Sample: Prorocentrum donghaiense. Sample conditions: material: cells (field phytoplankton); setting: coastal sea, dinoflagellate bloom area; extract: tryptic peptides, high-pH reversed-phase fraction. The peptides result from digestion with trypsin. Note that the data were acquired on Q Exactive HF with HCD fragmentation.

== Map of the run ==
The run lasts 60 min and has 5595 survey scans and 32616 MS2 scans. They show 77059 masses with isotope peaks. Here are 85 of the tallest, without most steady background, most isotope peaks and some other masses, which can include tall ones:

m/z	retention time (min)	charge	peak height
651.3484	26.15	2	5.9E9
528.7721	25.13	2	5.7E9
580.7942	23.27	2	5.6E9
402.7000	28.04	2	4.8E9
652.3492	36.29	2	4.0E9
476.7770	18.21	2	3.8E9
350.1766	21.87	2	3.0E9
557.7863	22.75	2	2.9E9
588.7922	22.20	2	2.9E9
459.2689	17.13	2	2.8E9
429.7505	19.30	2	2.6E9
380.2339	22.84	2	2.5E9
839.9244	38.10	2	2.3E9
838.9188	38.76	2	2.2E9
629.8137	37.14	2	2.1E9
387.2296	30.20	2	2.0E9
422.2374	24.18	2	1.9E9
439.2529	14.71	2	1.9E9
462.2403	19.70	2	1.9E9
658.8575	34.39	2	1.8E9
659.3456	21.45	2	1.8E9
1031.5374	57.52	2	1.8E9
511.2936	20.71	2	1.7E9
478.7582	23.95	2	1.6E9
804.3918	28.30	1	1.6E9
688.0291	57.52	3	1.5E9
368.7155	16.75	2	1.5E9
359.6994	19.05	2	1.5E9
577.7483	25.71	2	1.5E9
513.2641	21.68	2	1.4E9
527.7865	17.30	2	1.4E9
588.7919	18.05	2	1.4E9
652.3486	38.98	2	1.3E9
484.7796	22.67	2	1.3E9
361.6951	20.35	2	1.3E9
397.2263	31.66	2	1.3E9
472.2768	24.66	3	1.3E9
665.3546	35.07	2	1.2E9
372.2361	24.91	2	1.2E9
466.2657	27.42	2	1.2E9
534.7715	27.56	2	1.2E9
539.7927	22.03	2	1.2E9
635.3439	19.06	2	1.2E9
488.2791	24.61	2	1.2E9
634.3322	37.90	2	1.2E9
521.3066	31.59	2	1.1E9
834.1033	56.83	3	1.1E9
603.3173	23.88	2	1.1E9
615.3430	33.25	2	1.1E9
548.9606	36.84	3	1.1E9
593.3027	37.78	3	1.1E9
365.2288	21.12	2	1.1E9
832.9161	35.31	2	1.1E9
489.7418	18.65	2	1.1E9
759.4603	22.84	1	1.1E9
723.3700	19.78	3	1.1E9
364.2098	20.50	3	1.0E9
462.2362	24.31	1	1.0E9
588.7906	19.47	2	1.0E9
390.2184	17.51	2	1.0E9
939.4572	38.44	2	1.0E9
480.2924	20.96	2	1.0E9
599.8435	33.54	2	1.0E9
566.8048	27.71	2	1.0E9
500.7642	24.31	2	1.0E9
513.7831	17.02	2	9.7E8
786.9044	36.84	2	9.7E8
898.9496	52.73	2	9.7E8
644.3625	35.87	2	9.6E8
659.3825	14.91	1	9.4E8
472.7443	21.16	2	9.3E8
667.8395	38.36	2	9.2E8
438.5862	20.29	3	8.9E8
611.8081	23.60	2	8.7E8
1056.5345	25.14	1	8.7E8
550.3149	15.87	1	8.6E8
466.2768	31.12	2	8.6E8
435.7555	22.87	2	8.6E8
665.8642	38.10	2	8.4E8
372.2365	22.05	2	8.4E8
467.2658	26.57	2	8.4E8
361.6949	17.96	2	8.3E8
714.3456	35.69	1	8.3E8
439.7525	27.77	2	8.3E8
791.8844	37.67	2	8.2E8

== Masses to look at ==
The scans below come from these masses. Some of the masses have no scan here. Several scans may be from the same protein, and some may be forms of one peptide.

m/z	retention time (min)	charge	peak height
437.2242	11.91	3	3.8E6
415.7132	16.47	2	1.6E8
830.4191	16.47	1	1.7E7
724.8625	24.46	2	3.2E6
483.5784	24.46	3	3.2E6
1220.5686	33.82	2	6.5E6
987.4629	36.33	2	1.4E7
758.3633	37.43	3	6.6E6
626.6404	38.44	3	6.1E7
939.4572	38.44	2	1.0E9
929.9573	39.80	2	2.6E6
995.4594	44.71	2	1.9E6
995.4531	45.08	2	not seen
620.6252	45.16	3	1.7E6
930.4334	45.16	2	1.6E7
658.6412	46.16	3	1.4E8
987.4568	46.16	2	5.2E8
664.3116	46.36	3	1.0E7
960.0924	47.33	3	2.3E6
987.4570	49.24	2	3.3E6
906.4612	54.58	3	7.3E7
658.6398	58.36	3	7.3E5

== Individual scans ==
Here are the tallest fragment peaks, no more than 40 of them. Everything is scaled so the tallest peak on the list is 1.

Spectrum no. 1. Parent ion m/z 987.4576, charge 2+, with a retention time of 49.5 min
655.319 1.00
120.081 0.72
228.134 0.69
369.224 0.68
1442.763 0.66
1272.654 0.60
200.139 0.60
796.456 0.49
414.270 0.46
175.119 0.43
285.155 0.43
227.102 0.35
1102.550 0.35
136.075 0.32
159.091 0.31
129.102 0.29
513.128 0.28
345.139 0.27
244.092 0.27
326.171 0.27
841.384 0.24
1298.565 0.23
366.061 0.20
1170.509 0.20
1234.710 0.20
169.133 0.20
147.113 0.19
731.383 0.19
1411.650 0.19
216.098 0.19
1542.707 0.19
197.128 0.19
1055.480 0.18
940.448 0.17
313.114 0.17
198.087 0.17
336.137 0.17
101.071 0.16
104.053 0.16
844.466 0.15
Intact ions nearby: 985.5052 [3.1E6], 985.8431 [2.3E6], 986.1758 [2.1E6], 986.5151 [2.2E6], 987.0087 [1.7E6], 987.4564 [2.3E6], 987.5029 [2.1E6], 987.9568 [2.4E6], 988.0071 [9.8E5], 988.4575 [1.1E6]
Top candidate: NIGFMLQDDVADGPYYR
How sure: 0.99
Protein: ribulose-bisphosphate carboxylase (rbcL, U3NHZ5, Prorocentrum donghaiense)
Peak identities: y1 (175.119), y5 (655.319), y7 (841.384), y8 (940.448), y9 (1055.480), y10 (1170.509), y11 (1298.565), y12 (1411.650), b2 (228.134), b3 (285.155), a2 (200.139), internal QD-CO (216.098), internal QD (244.092), internal GFM (336.137), immonium Q (101.071), immonium M (104.053), immonium F (120.081), immonium Y (136.075)

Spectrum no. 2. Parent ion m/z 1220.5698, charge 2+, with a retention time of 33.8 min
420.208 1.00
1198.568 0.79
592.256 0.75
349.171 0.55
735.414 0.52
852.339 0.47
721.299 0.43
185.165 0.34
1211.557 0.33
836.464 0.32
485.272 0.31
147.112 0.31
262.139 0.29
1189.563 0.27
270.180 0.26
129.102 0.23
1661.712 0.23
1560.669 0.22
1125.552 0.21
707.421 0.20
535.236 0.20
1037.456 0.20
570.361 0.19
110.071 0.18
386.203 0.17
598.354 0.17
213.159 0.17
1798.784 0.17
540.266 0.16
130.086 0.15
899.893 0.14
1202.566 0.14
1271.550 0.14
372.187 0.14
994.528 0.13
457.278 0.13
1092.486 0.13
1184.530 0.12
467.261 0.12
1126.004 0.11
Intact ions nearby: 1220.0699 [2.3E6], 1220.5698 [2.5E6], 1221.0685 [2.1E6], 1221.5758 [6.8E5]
Top candidate: VIGASGIHTGTMSFGK[Methyl]M[Oxidation]E[Methyl]GDASDK
How sure: 0.65
Other candidates: VIGASGIHTGTM[Oxidation]SFGK[Methyl]ME[Methyl]GDASDK - 0.15; something unlisted - 0.20
The peaks do not settle the modification site.
Protein: ribulose-bisphosphate carboxylase (rbcL, U3NHZ5, Prorocentrum donghaiense)
Peak identities (top candidate): y1 (147.112), y2 (262.139), y3 (349.171), y4 (420.208), y5 (535.236), y6 (592.256), b2 (213.159), b3 (270.180), b6 (485.272), b7 (598.354), b8 (735.414), b9 (836.464), b11 (994.528), y1-H2O (129.102), y1-NH3 (130.086), b6-H2O (467.261), a2 (185.165), a6 (457.278), a7 (570.361), a8 (707.421), immonium H (110.071)

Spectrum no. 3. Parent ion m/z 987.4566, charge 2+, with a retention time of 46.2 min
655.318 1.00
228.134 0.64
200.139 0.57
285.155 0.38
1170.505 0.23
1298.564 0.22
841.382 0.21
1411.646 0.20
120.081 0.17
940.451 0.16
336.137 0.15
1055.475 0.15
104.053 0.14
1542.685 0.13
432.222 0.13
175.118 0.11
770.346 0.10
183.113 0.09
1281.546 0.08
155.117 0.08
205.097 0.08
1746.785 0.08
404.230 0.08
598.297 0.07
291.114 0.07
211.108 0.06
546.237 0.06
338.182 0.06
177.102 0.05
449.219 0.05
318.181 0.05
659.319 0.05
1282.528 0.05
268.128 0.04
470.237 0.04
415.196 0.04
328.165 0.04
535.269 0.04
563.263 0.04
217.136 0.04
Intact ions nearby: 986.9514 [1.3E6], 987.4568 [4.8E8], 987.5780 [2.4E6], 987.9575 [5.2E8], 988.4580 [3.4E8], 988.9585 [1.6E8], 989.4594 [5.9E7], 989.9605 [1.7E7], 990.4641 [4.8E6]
The same precursor as scan 1, but 3 min earlier. Shared peaks include that scan's y1, y5, y7, y8, y9, y10, y11 and y12.
Top candidate: NIGFMLQDDVADGPYYR
How sure: 0.99
Protein: ribulose-bisphosphate carboxylase (rbcL, U3NHZ5, Prorocentrum donghaiense)
Peak identities: y1 (175.118), y2 (338.182), y4 (598.297), y5 (655.318), y6 (770.346), y7 (841.382), y8 (940.451), y9 (1055.475), y10 (1170.505), y11 (1298.564), y12 (1411.646), y13 (1542.685), y15 (1746.785), b2 (228.134), b3 (285.155), b4 (432.222), b5 (563.263), y11-NH3 (1281.546), b2-NH3 (211.108), b3-NH3 (268.128), b4-NH3 (415.196), b5-NH3 (546.237), b6-NH3 (659.319), a2 (200.139), a4 (404.230), a5 (535.269), internal GF-CO (177.102), internal GF (205.097), internal IGF (318.181), internal GFM (336.137), internal IGFM (449.219), immonium M (104.053), immonium F (120.081)

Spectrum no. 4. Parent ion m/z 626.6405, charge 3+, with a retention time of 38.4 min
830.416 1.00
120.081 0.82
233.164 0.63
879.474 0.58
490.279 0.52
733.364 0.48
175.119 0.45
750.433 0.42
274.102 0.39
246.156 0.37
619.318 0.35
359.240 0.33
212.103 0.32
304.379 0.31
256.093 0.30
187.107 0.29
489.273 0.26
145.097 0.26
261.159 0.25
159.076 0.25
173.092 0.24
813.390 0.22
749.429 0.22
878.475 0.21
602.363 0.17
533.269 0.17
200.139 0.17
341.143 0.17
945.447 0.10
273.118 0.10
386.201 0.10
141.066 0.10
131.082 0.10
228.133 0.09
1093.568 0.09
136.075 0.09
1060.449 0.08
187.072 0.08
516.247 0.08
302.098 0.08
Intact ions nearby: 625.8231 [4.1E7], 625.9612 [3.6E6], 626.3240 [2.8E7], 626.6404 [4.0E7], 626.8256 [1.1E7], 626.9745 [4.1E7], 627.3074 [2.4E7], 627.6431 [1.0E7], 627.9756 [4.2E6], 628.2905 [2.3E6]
Top candidate: LFSANITADDPNEMIAR
How sure: 0.99
Protein: ribulose-bisphosphate carboxylase (rbcL, U3NHZ5, Prorocentrum donghaiense)
Peak identities: y1 (175.119), y2 (246.156), y3 (359.240), y4 (490.279), y5 (619.318), y6 (733.364), y7 (830.416), y8 (945.447), b2 (261.159), b5 (533.269), y7-NH3 (813.390), b5-NH3 (516.247), a2 (233.164), internal SA-CO (131.082), internal SA-H2O (141.066), internal TA-CO (145.097), internal SA (159.076), internal TA (173.092), internal AD (187.072), internal NI-CO (200.139), internal PN (212.103), internal NI (228.133), internal SAN (273.118), internal ADD (302.098), internal PNE (341.143), internal SANI (386.201), immonium F (120.081)

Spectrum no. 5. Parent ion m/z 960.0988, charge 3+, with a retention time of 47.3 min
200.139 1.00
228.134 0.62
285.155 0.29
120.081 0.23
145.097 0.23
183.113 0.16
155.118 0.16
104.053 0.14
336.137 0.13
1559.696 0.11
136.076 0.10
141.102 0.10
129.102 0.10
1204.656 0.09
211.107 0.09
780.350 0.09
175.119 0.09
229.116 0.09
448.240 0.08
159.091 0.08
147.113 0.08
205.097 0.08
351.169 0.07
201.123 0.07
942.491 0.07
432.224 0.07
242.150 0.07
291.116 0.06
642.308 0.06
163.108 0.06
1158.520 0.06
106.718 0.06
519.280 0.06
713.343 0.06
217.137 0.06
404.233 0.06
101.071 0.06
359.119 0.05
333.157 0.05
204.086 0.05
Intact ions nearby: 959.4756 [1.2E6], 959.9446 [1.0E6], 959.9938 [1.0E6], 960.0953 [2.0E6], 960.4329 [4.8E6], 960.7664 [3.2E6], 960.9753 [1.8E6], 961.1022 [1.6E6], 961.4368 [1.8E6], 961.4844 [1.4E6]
Compared with scan 1, this peptide measures about 904.37 Da heavier. Recurring here: scan 1's b2 and b3. Shifted by that mass: that scan's y5 to 1559.696 (y12 here).
Top candidate: NIGFMLQDDVADGPYYRQEWEGM[Oxidation]K
How sure: 0.90
Protein: ribulose-bisphosphate carboxylase (rbcL, U3NHZ5, Prorocentrum donghaiense)
Peak identities: y1 (147.113), y3 (351.169), y12 (1559.696), y12²⁺ (780.350), y19²⁺ (1158.520), b2 (228.134), b3 (285.155), b4 (432.224), y1-H2O (129.102), y3-H2O (333.157), b2-NH3 (211.107), a2 (200.139), internal GF (205.097), internal LQ (242.150), internal GFM (336.137), internal QDD (359.119), immonium Q (101.071), immonium M (104.053), immonium F (120.081), immonium Y (136.076), immonium W (159.091)

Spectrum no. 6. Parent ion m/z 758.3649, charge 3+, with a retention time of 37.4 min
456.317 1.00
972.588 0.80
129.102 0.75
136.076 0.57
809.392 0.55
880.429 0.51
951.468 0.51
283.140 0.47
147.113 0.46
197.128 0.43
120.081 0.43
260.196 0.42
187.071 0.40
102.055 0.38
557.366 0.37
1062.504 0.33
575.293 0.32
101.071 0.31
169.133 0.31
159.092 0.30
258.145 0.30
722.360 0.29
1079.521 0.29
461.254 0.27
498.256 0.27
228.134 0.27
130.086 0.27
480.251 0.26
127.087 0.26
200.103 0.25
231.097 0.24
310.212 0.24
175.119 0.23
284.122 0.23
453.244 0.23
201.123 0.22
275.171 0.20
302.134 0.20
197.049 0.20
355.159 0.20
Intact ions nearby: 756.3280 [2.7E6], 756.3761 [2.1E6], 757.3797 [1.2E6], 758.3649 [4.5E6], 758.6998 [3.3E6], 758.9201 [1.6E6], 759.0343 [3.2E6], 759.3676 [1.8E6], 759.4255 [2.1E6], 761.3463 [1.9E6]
Top candidate: EK[Carbamyl]LGYTGESSVQAASFNWQK
How sure: 0.25
Other candidates: [Carbamyl]-EKLGYTGESSVQAASFNWQK - 0.15; something unlisted - 0.60
The peaks do not settle the modification site.
Protein: ribulose-bisphosphate carboxylase (rbcL, U3NHZ5, Prorocentrum donghaiense), if the peptide is right
Peak identities (top candidate): y1 (147.113), y2 (275.171), y3 (461.254), y4 (575.293), y5 (722.360), y6 (809.392), y7 (880.429), y8 (951.468), y9 (1079.521), y1-H2O (129.102), y1-NH3 (130.086), y2-NH3 (258.145), y9-NH3 (1062.504), b2-H2O (283.140), b2-NH3 (284.122), b4-H2O (453.244), a1 (102.055), internal GE (187.071), internal QA (200.103), internal VQ (228.134), immonium Q (101.071), immonium F (120.081), immonium Y (136.076), immonium W (159.092)

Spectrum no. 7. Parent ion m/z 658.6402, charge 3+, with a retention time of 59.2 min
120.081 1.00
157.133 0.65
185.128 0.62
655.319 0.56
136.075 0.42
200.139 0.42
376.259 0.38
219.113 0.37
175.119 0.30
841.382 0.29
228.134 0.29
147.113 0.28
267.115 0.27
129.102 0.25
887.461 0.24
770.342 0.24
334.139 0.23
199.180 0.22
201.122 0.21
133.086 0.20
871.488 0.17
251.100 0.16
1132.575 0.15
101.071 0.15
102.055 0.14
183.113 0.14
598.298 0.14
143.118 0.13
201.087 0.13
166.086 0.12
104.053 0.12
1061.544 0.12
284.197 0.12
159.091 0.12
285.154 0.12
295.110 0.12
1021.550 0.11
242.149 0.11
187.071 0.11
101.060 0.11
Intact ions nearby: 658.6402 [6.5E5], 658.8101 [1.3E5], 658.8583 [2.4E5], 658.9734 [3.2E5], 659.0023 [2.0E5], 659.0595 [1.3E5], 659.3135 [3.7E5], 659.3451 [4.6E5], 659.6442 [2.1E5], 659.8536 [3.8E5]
The same neutral mass as scan 3, in a different charge state, but 13 min later. The peaks in common include scan 3's b2, b3, y1, y4, y5, y6 and y7.
Top candidate: NIGFMLQDDVADGPYYR
How sure: 0.90
Protein: ribulose-bisphosphate carboxylase (rbcL, U3NHZ5, Prorocentrum donghaiense)
Peak identities: y1 (175.119), y4 (598.298), y5 (655.319), y6 (770.342), y7 (841.382), b2 (228.134), b3 (285.154), a2 (200.139), immonium Q (101.071), immonium M (104.053), immonium F (120.081), immonium Y (136.075)

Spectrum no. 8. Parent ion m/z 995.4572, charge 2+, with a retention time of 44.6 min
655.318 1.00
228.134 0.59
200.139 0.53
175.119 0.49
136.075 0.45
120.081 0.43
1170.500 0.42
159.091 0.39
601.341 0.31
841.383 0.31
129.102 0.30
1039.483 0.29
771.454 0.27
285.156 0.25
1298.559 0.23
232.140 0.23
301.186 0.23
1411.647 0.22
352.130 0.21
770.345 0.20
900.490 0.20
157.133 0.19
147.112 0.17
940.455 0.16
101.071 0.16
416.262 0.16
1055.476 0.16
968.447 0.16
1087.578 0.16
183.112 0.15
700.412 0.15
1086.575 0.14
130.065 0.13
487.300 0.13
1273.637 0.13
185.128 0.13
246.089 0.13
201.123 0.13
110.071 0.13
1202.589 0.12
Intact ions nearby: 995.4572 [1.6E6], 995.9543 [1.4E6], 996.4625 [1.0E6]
Compared with scan 1, this peptide measures about 16.00 Da heavier. The peaks in common include that scan's y1, y5, y7, y8, y9, y10, y11 and y12.
Top candidate: NIGFM[Oxidation]LQDDVADGPYYR
How sure: 0.99
Protein: ribulose-bisphosphate carboxylase (rbcL, U3NHZ5, Prorocentrum donghaiense)
Peak identities: y1 (175.119), y5 (655.318), y6 (770.345), y7 (841.383), y8 (940.455), y9 (1055.476), y10 (1170.500), y11 (1298.559), y12 (1411.647), b2 (228.134), b3 (285.156), a2 (200.139), internal GFM[Oxidation] (352.130), immonium Q (101.071), immonium F (120.081), immonium Y (136.075)

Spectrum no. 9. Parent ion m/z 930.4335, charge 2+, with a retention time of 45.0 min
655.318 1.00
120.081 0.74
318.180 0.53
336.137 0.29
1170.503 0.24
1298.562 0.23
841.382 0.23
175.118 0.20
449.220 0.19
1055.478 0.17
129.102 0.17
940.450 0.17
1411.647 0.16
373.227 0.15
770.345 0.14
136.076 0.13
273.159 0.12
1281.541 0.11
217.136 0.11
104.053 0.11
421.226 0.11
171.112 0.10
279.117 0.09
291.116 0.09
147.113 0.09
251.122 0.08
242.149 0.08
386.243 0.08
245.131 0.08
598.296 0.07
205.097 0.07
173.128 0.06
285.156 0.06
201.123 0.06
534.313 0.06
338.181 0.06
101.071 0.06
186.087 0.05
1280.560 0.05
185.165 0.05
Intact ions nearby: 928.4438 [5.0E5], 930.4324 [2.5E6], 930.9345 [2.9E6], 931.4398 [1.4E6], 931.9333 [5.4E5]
Against scan 3, the neutral mass is about 114.05 Da lighter. Recurring here: scan 3's y5, y6, y7, y8, y9, y10, y11 and y12. Moved by the same mass: that scan's b3 to 171.112 (b2 here), b4 to 318.180 (b3 here), b5 to 449.220 (b4 here).
Top candidate: IGFMLQDDVADGPYYR
How sure: 0.99
Protein: ribulose-bisphosphate carboxylase (rbcL, U3NHZ5, Prorocentrum donghaiense)
Peak identities: y1 (175.118), y2 (338.181), y4 (598.296), y5 (655.318), y6 (770.345), y7 (841.382), y8 (940.450), y9 (1055.478), y10 (1170.503), y11 (1298.562), y12 (1411.647), b2 (171.112), b3 (318.180), b4 (449.220), y11-H2O (1280.560), y11-NH3 (1281.541), a4 (421.226), internal GF (205.097), internal ML-CO (217.136), internal LQ (242.149), internal ML (245.131), internal FM-CO (251.122), internal FM (279.117), internal GFM (336.137), immonium Q (101.071), immonium M (104.053), immonium F (120.081), immonium Y (136.076)

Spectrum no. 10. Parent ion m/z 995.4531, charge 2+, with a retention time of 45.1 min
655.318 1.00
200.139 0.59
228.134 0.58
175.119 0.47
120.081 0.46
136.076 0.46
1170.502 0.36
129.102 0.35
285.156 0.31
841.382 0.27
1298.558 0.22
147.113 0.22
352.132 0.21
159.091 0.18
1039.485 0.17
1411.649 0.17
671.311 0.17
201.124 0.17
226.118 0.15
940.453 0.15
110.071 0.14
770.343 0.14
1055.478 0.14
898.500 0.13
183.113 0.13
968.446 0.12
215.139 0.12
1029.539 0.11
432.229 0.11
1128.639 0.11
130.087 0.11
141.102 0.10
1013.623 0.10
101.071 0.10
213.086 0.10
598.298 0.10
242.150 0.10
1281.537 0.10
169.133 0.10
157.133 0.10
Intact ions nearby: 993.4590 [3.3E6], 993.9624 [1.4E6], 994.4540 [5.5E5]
Same precursor as scan 8. Shared peaks include scan 8's y5, y6, y7, y8, y9, y10, y11 and y12.
Top candidate: NIGFM[Oxidation]LQDDVADGPYYR
How sure: 0.99
Protein: ribulose-bisphosphate carboxylase (rbcL, U3NHZ5, Prorocentrum donghaiense)
Peak identities: y1 (175.119), y4 (598.298), y5 (655.318), y6 (770.343), y7 (841.382), y8 (940.453), y9 (1055.478), y10 (1170.502), y11 (1298.558), y12 (1411.649), b2 (228.134), b3 (285.156), y11-NH3 (1281.537), a2 (200.139), internal LQ (242.150), internal GFM[Oxidation] (352.132), immonium Q (101.071), immonium F (120.081), immonium Y (136.076)

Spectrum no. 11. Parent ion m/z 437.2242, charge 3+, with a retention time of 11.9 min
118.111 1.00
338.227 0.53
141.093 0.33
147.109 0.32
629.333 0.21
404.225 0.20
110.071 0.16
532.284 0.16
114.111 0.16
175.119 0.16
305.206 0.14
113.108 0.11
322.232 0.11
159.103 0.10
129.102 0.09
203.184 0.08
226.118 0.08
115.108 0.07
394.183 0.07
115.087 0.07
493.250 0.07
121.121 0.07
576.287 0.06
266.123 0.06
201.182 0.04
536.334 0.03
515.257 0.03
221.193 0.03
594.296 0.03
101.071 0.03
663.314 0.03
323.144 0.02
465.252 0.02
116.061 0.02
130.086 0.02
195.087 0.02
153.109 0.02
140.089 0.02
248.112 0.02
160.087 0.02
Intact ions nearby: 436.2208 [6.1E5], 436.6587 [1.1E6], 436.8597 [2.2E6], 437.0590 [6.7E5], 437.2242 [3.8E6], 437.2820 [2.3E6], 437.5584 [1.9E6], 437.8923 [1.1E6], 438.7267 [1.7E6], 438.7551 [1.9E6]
Top candidate: AGHGAVTSPQTQR
How sure: 0.99
Protein: ribulose-bisphosphate carboxylase (rbcL, U3NHZ5, Prorocentrum donghaiense)
Peak identities: y1 (175.119), y3 (404.225), y4 (532.284), y5 (629.333), b3 (266.123), b4 (323.144), b5 (394.183), b6 (493.250), b7 (594.296), y4-NH3 (515.257), b3-H2O (248.112), b7-H2O (576.287), b8-H2O (663.314), a2 (101.071), a6 (465.252), immonium H (110.071)

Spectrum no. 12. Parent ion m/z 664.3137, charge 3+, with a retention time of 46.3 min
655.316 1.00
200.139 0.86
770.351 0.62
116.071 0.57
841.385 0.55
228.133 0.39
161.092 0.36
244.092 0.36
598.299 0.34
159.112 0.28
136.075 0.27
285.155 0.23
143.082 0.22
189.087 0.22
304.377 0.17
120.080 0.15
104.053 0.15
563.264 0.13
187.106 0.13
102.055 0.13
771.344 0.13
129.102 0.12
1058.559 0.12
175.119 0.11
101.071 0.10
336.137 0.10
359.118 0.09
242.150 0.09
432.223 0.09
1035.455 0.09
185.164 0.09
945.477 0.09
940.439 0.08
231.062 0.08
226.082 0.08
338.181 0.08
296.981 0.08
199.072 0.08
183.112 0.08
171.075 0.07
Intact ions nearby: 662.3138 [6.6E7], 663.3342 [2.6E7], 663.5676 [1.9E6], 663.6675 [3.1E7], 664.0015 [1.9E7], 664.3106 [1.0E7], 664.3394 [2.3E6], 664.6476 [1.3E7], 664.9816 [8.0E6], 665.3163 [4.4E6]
Top candidate: NIGFM[Oxidation]LQDDVADGPYYR picked at isotope +1
How sure: 0.90
Protein: ribulose-bisphosphate carboxylase (rbcL, U3NHZ5, Prorocentrum donghaiense)
Peak identities: y1 (175.119), y2 (338.181), y4 (598.299), y5 (655.316), y6 (770.351), y7 (841.385), y8 (940.439), b2 (228.133), b3 (285.155), b4 (432.223), a2 (200.139), internal DD (231.062), internal LQ (242.150), internal QD (244.092), internal QDD (359.118), immonium Q (101.071), immonium M (104.053), immonium F (120.080), immonium Y (136.075)

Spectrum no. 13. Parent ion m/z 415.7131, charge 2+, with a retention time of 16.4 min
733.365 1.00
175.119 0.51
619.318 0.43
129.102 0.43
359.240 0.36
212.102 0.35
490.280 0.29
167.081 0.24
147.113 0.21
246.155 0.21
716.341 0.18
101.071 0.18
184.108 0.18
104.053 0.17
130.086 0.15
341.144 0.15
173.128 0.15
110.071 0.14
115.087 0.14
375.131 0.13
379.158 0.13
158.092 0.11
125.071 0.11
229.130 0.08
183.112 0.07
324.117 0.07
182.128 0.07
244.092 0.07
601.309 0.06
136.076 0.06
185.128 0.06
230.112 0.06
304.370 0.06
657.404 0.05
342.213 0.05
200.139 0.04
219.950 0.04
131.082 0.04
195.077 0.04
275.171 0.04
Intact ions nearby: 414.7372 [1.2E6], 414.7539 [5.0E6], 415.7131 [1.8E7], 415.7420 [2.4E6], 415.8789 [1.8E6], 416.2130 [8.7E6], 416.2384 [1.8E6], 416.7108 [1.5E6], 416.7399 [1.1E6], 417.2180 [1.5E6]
Compared with scan 4, the neutral mass is about 1047.49 Da lighter. Shared peaks include scan 4's y1, y2, y3, y4, y5 and y6.
Top candidate: PNEMIAR
How sure: 0.99
Protein: ribulose-bisphosphate carboxylase (rbcL, U3NHZ5, Prorocentrum donghaiense)
Peak identities: y1 (175.119), y2 (246.155), y3 (359.240), y4 (490.280), y5 (619.318), y6 (733.365), b2 (212.102), b3 (341.144), y1-NH3 (158.092), y2-NH3 (229.130), y3-NH3 (342.213), y5-H2O (601.309), y6-NH3 (716.341), b2-NH3 (195.077), b3-NH3 (324.117), a2 (184.108), internal IA (185.128), internal NE (244.092), internal NEM (375.131), immonium M (104.053)

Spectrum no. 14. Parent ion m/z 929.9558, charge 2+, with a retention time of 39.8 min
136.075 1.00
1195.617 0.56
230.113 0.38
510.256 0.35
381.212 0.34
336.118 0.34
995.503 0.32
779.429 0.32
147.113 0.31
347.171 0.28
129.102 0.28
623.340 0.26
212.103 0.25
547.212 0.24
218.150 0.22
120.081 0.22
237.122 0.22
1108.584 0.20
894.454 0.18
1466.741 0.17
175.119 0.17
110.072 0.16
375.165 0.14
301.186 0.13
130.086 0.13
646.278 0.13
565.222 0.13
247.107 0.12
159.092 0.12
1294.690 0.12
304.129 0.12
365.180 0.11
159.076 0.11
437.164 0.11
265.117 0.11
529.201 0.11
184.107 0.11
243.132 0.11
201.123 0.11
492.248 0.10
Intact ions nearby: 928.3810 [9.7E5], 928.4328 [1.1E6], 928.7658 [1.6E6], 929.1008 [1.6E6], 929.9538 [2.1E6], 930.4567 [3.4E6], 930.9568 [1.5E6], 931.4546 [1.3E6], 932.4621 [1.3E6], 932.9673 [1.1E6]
Top candidate: not identified

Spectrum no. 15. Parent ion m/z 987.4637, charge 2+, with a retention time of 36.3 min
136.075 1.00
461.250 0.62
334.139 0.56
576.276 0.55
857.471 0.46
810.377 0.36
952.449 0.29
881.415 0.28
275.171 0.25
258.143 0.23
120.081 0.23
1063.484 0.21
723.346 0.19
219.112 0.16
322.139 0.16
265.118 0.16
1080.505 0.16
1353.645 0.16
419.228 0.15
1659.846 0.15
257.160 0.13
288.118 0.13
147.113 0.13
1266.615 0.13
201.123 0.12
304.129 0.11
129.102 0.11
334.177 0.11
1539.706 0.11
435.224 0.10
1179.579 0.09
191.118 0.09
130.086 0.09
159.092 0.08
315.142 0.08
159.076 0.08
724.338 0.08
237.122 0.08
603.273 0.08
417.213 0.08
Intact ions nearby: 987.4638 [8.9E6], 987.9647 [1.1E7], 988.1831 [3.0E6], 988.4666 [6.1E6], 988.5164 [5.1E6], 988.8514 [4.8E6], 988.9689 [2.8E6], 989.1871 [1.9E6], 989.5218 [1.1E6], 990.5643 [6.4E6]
Top candidate: LGYTGESSVQAASFN[Deamidated]WQK
How sure: 0.99
Protein: ribulose-bisphosphate carboxylase (rbcL, U3NHZ5, Prorocentrum donghaiense)
Peak identities: y1 (147.113), y2 (275.171), y3 (461.250), y4 (576.276), y5 (723.346), y6 (810.377), y7 (881.415), y8 (952.449), y9 (1080.505), y10 (1179.579), y11 (1266.615), y12 (1353.645), y14 (1539.706), b3 (334.177), b4 (435.224), y1-H2O (129.102), y1-NH3 (130.086), y2-H2O (257.160), y2-NH3 (258.143), y9-NH3 (1063.484), b4-H2O (417.213), b6-H2O (603.273), internal TG (159.076), internal YT-CO (237.122), internal YT (265.118), internal TGE (288.118), internal GYT-H2O (304.129), internal WQ (315.142), internal GYT (322.139), immonium F (120.081), immonium Y (136.075), immonium W (159.092)

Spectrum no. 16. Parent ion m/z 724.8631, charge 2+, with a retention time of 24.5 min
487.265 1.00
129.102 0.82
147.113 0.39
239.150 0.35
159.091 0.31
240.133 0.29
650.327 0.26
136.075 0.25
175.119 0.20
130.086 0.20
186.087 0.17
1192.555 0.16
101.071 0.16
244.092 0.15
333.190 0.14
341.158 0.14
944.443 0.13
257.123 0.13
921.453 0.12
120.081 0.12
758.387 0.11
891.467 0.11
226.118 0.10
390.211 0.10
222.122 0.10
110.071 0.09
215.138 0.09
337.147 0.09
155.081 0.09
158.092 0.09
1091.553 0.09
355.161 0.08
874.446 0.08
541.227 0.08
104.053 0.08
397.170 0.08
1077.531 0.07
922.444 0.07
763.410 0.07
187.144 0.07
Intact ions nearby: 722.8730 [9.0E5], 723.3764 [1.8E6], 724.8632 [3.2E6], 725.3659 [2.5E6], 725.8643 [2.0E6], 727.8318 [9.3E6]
Top candidate: QKDADQIYPGWK
How sure: 0.99
Protein: ribulose-bisphosphate carboxylase (rbcL, U3NHZ5, Prorocentrum donghaiense)
Peak identities: y1 (147.113), y2 (333.190), y3 (390.211), y4 (487.265), y5 (650.327), y6 (763.410), y7 (891.467), y9 (1077.531), y10 (1192.555), y1-H2O (129.102), y1-NH3 (130.086), y7-NH3 (874.446), b2-H2O (239.150), b2-NH3 (240.133), b3-NH3 (355.161), b5-NH3 (541.227), b8-H2O (944.443), a1 (101.071), internal PG (155.081), internal DQ (244.092), internal PGW (341.158), immonium Y (136.075), immonium W (159.091)

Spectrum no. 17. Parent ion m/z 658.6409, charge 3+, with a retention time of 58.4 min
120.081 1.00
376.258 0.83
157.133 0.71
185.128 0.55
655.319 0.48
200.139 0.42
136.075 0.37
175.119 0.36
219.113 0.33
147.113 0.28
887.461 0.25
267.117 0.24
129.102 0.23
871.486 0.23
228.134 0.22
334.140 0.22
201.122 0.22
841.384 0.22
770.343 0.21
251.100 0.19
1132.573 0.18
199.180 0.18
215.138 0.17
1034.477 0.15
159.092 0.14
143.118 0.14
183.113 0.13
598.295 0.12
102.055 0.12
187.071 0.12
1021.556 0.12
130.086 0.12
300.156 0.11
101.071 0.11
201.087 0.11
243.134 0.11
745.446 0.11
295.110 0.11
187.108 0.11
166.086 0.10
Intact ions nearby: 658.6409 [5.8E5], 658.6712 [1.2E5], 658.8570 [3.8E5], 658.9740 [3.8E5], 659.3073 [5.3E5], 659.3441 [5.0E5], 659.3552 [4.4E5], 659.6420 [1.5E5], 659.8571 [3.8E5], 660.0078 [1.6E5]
Same neutral mass as scan 1, at another charge, but 9 min later. Shared peaks include that scan's b2, y1, y5 and y7.
Top candidate: NIGFMLQDDVADGPYYR
How sure: 0.90
Protein: ribulose-bisphosphate carboxylase (rbcL, U3NHZ5, Prorocentrum donghaiense)
Peak identities: y1 (175.119), y4 (598.295), y5 (655.319), y6 (770.343), y7 (841.384), b2 (228.134), a2 (200.139), immonium Q (101.071), immonium F (120.081), immonium Y (136.075)

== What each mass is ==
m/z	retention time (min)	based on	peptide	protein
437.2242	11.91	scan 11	AGHGAVTSPQTQR	rbcL
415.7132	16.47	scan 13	PNEMIAR	rbcL
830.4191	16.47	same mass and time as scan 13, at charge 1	PNEMIAR	rbcL
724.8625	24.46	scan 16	QKDADQIYPGWK	rbcL
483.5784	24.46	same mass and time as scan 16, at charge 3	QKDADQIYPGWK	rbcL
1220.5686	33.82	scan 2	VIGASGIHTGTMSFGK[Methyl]M[Oxidation]E[Methyl]GDASDK (site uncertain)	rbcL
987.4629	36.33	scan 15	LGYTGESSVQAASFN[Deamidated]WQK	rbcL
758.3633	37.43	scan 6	EK[Carbamyl]LGYTGESSVQAASFNWQK (only a guess)	rbcL, if the peptide is right
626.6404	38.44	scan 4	LFSANITADDPNEMIAR	rbcL
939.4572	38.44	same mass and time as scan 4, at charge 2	LFSANITADDPNEMIAR	rbcL
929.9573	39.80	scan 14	unlabelled	-
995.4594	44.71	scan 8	NIGFM[Oxidation]LQDDVADGPYYR	rbcL
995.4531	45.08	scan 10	NIGFM[Oxidation]LQDDVADGPYYR	rbcL
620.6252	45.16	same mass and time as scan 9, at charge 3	IGFMLQDDVADGPYYR	rbcL
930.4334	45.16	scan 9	IGFMLQDDVADGPYYR	rbcL
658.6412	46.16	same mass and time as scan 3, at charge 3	NIGFMLQDDVADGPYYR	rbcL
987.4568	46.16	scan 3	NIGFMLQDDVADGPYYR	rbcL
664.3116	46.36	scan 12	NIGFM[Oxidation]LQDDVADGPYYR picked at isotope +1	rbcL
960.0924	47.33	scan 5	NIGFMLQDDVADGPYYRQEWEGM[Oxidation]K	rbcL
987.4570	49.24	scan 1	NIGFMLQDDVADGPYYR	rbcL
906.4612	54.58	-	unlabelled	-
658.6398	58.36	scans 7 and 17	NIGFMLQDDVADGPYYR	rbcL

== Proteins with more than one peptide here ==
- Scans 1, 2, 3, 4, 5, 7, 8, 9, 10, 11, 12, 13, 15, 16 and 17: 9 peptides of ribulose-bisphosphate carboxylase (rbcL, U3NHZ5, Prorocentrum donghaiense). These scans cover residues 271-287, 333-345, 358-405, 496-507 and 510-527 of its 637 residues. Scan 6 may belong here too.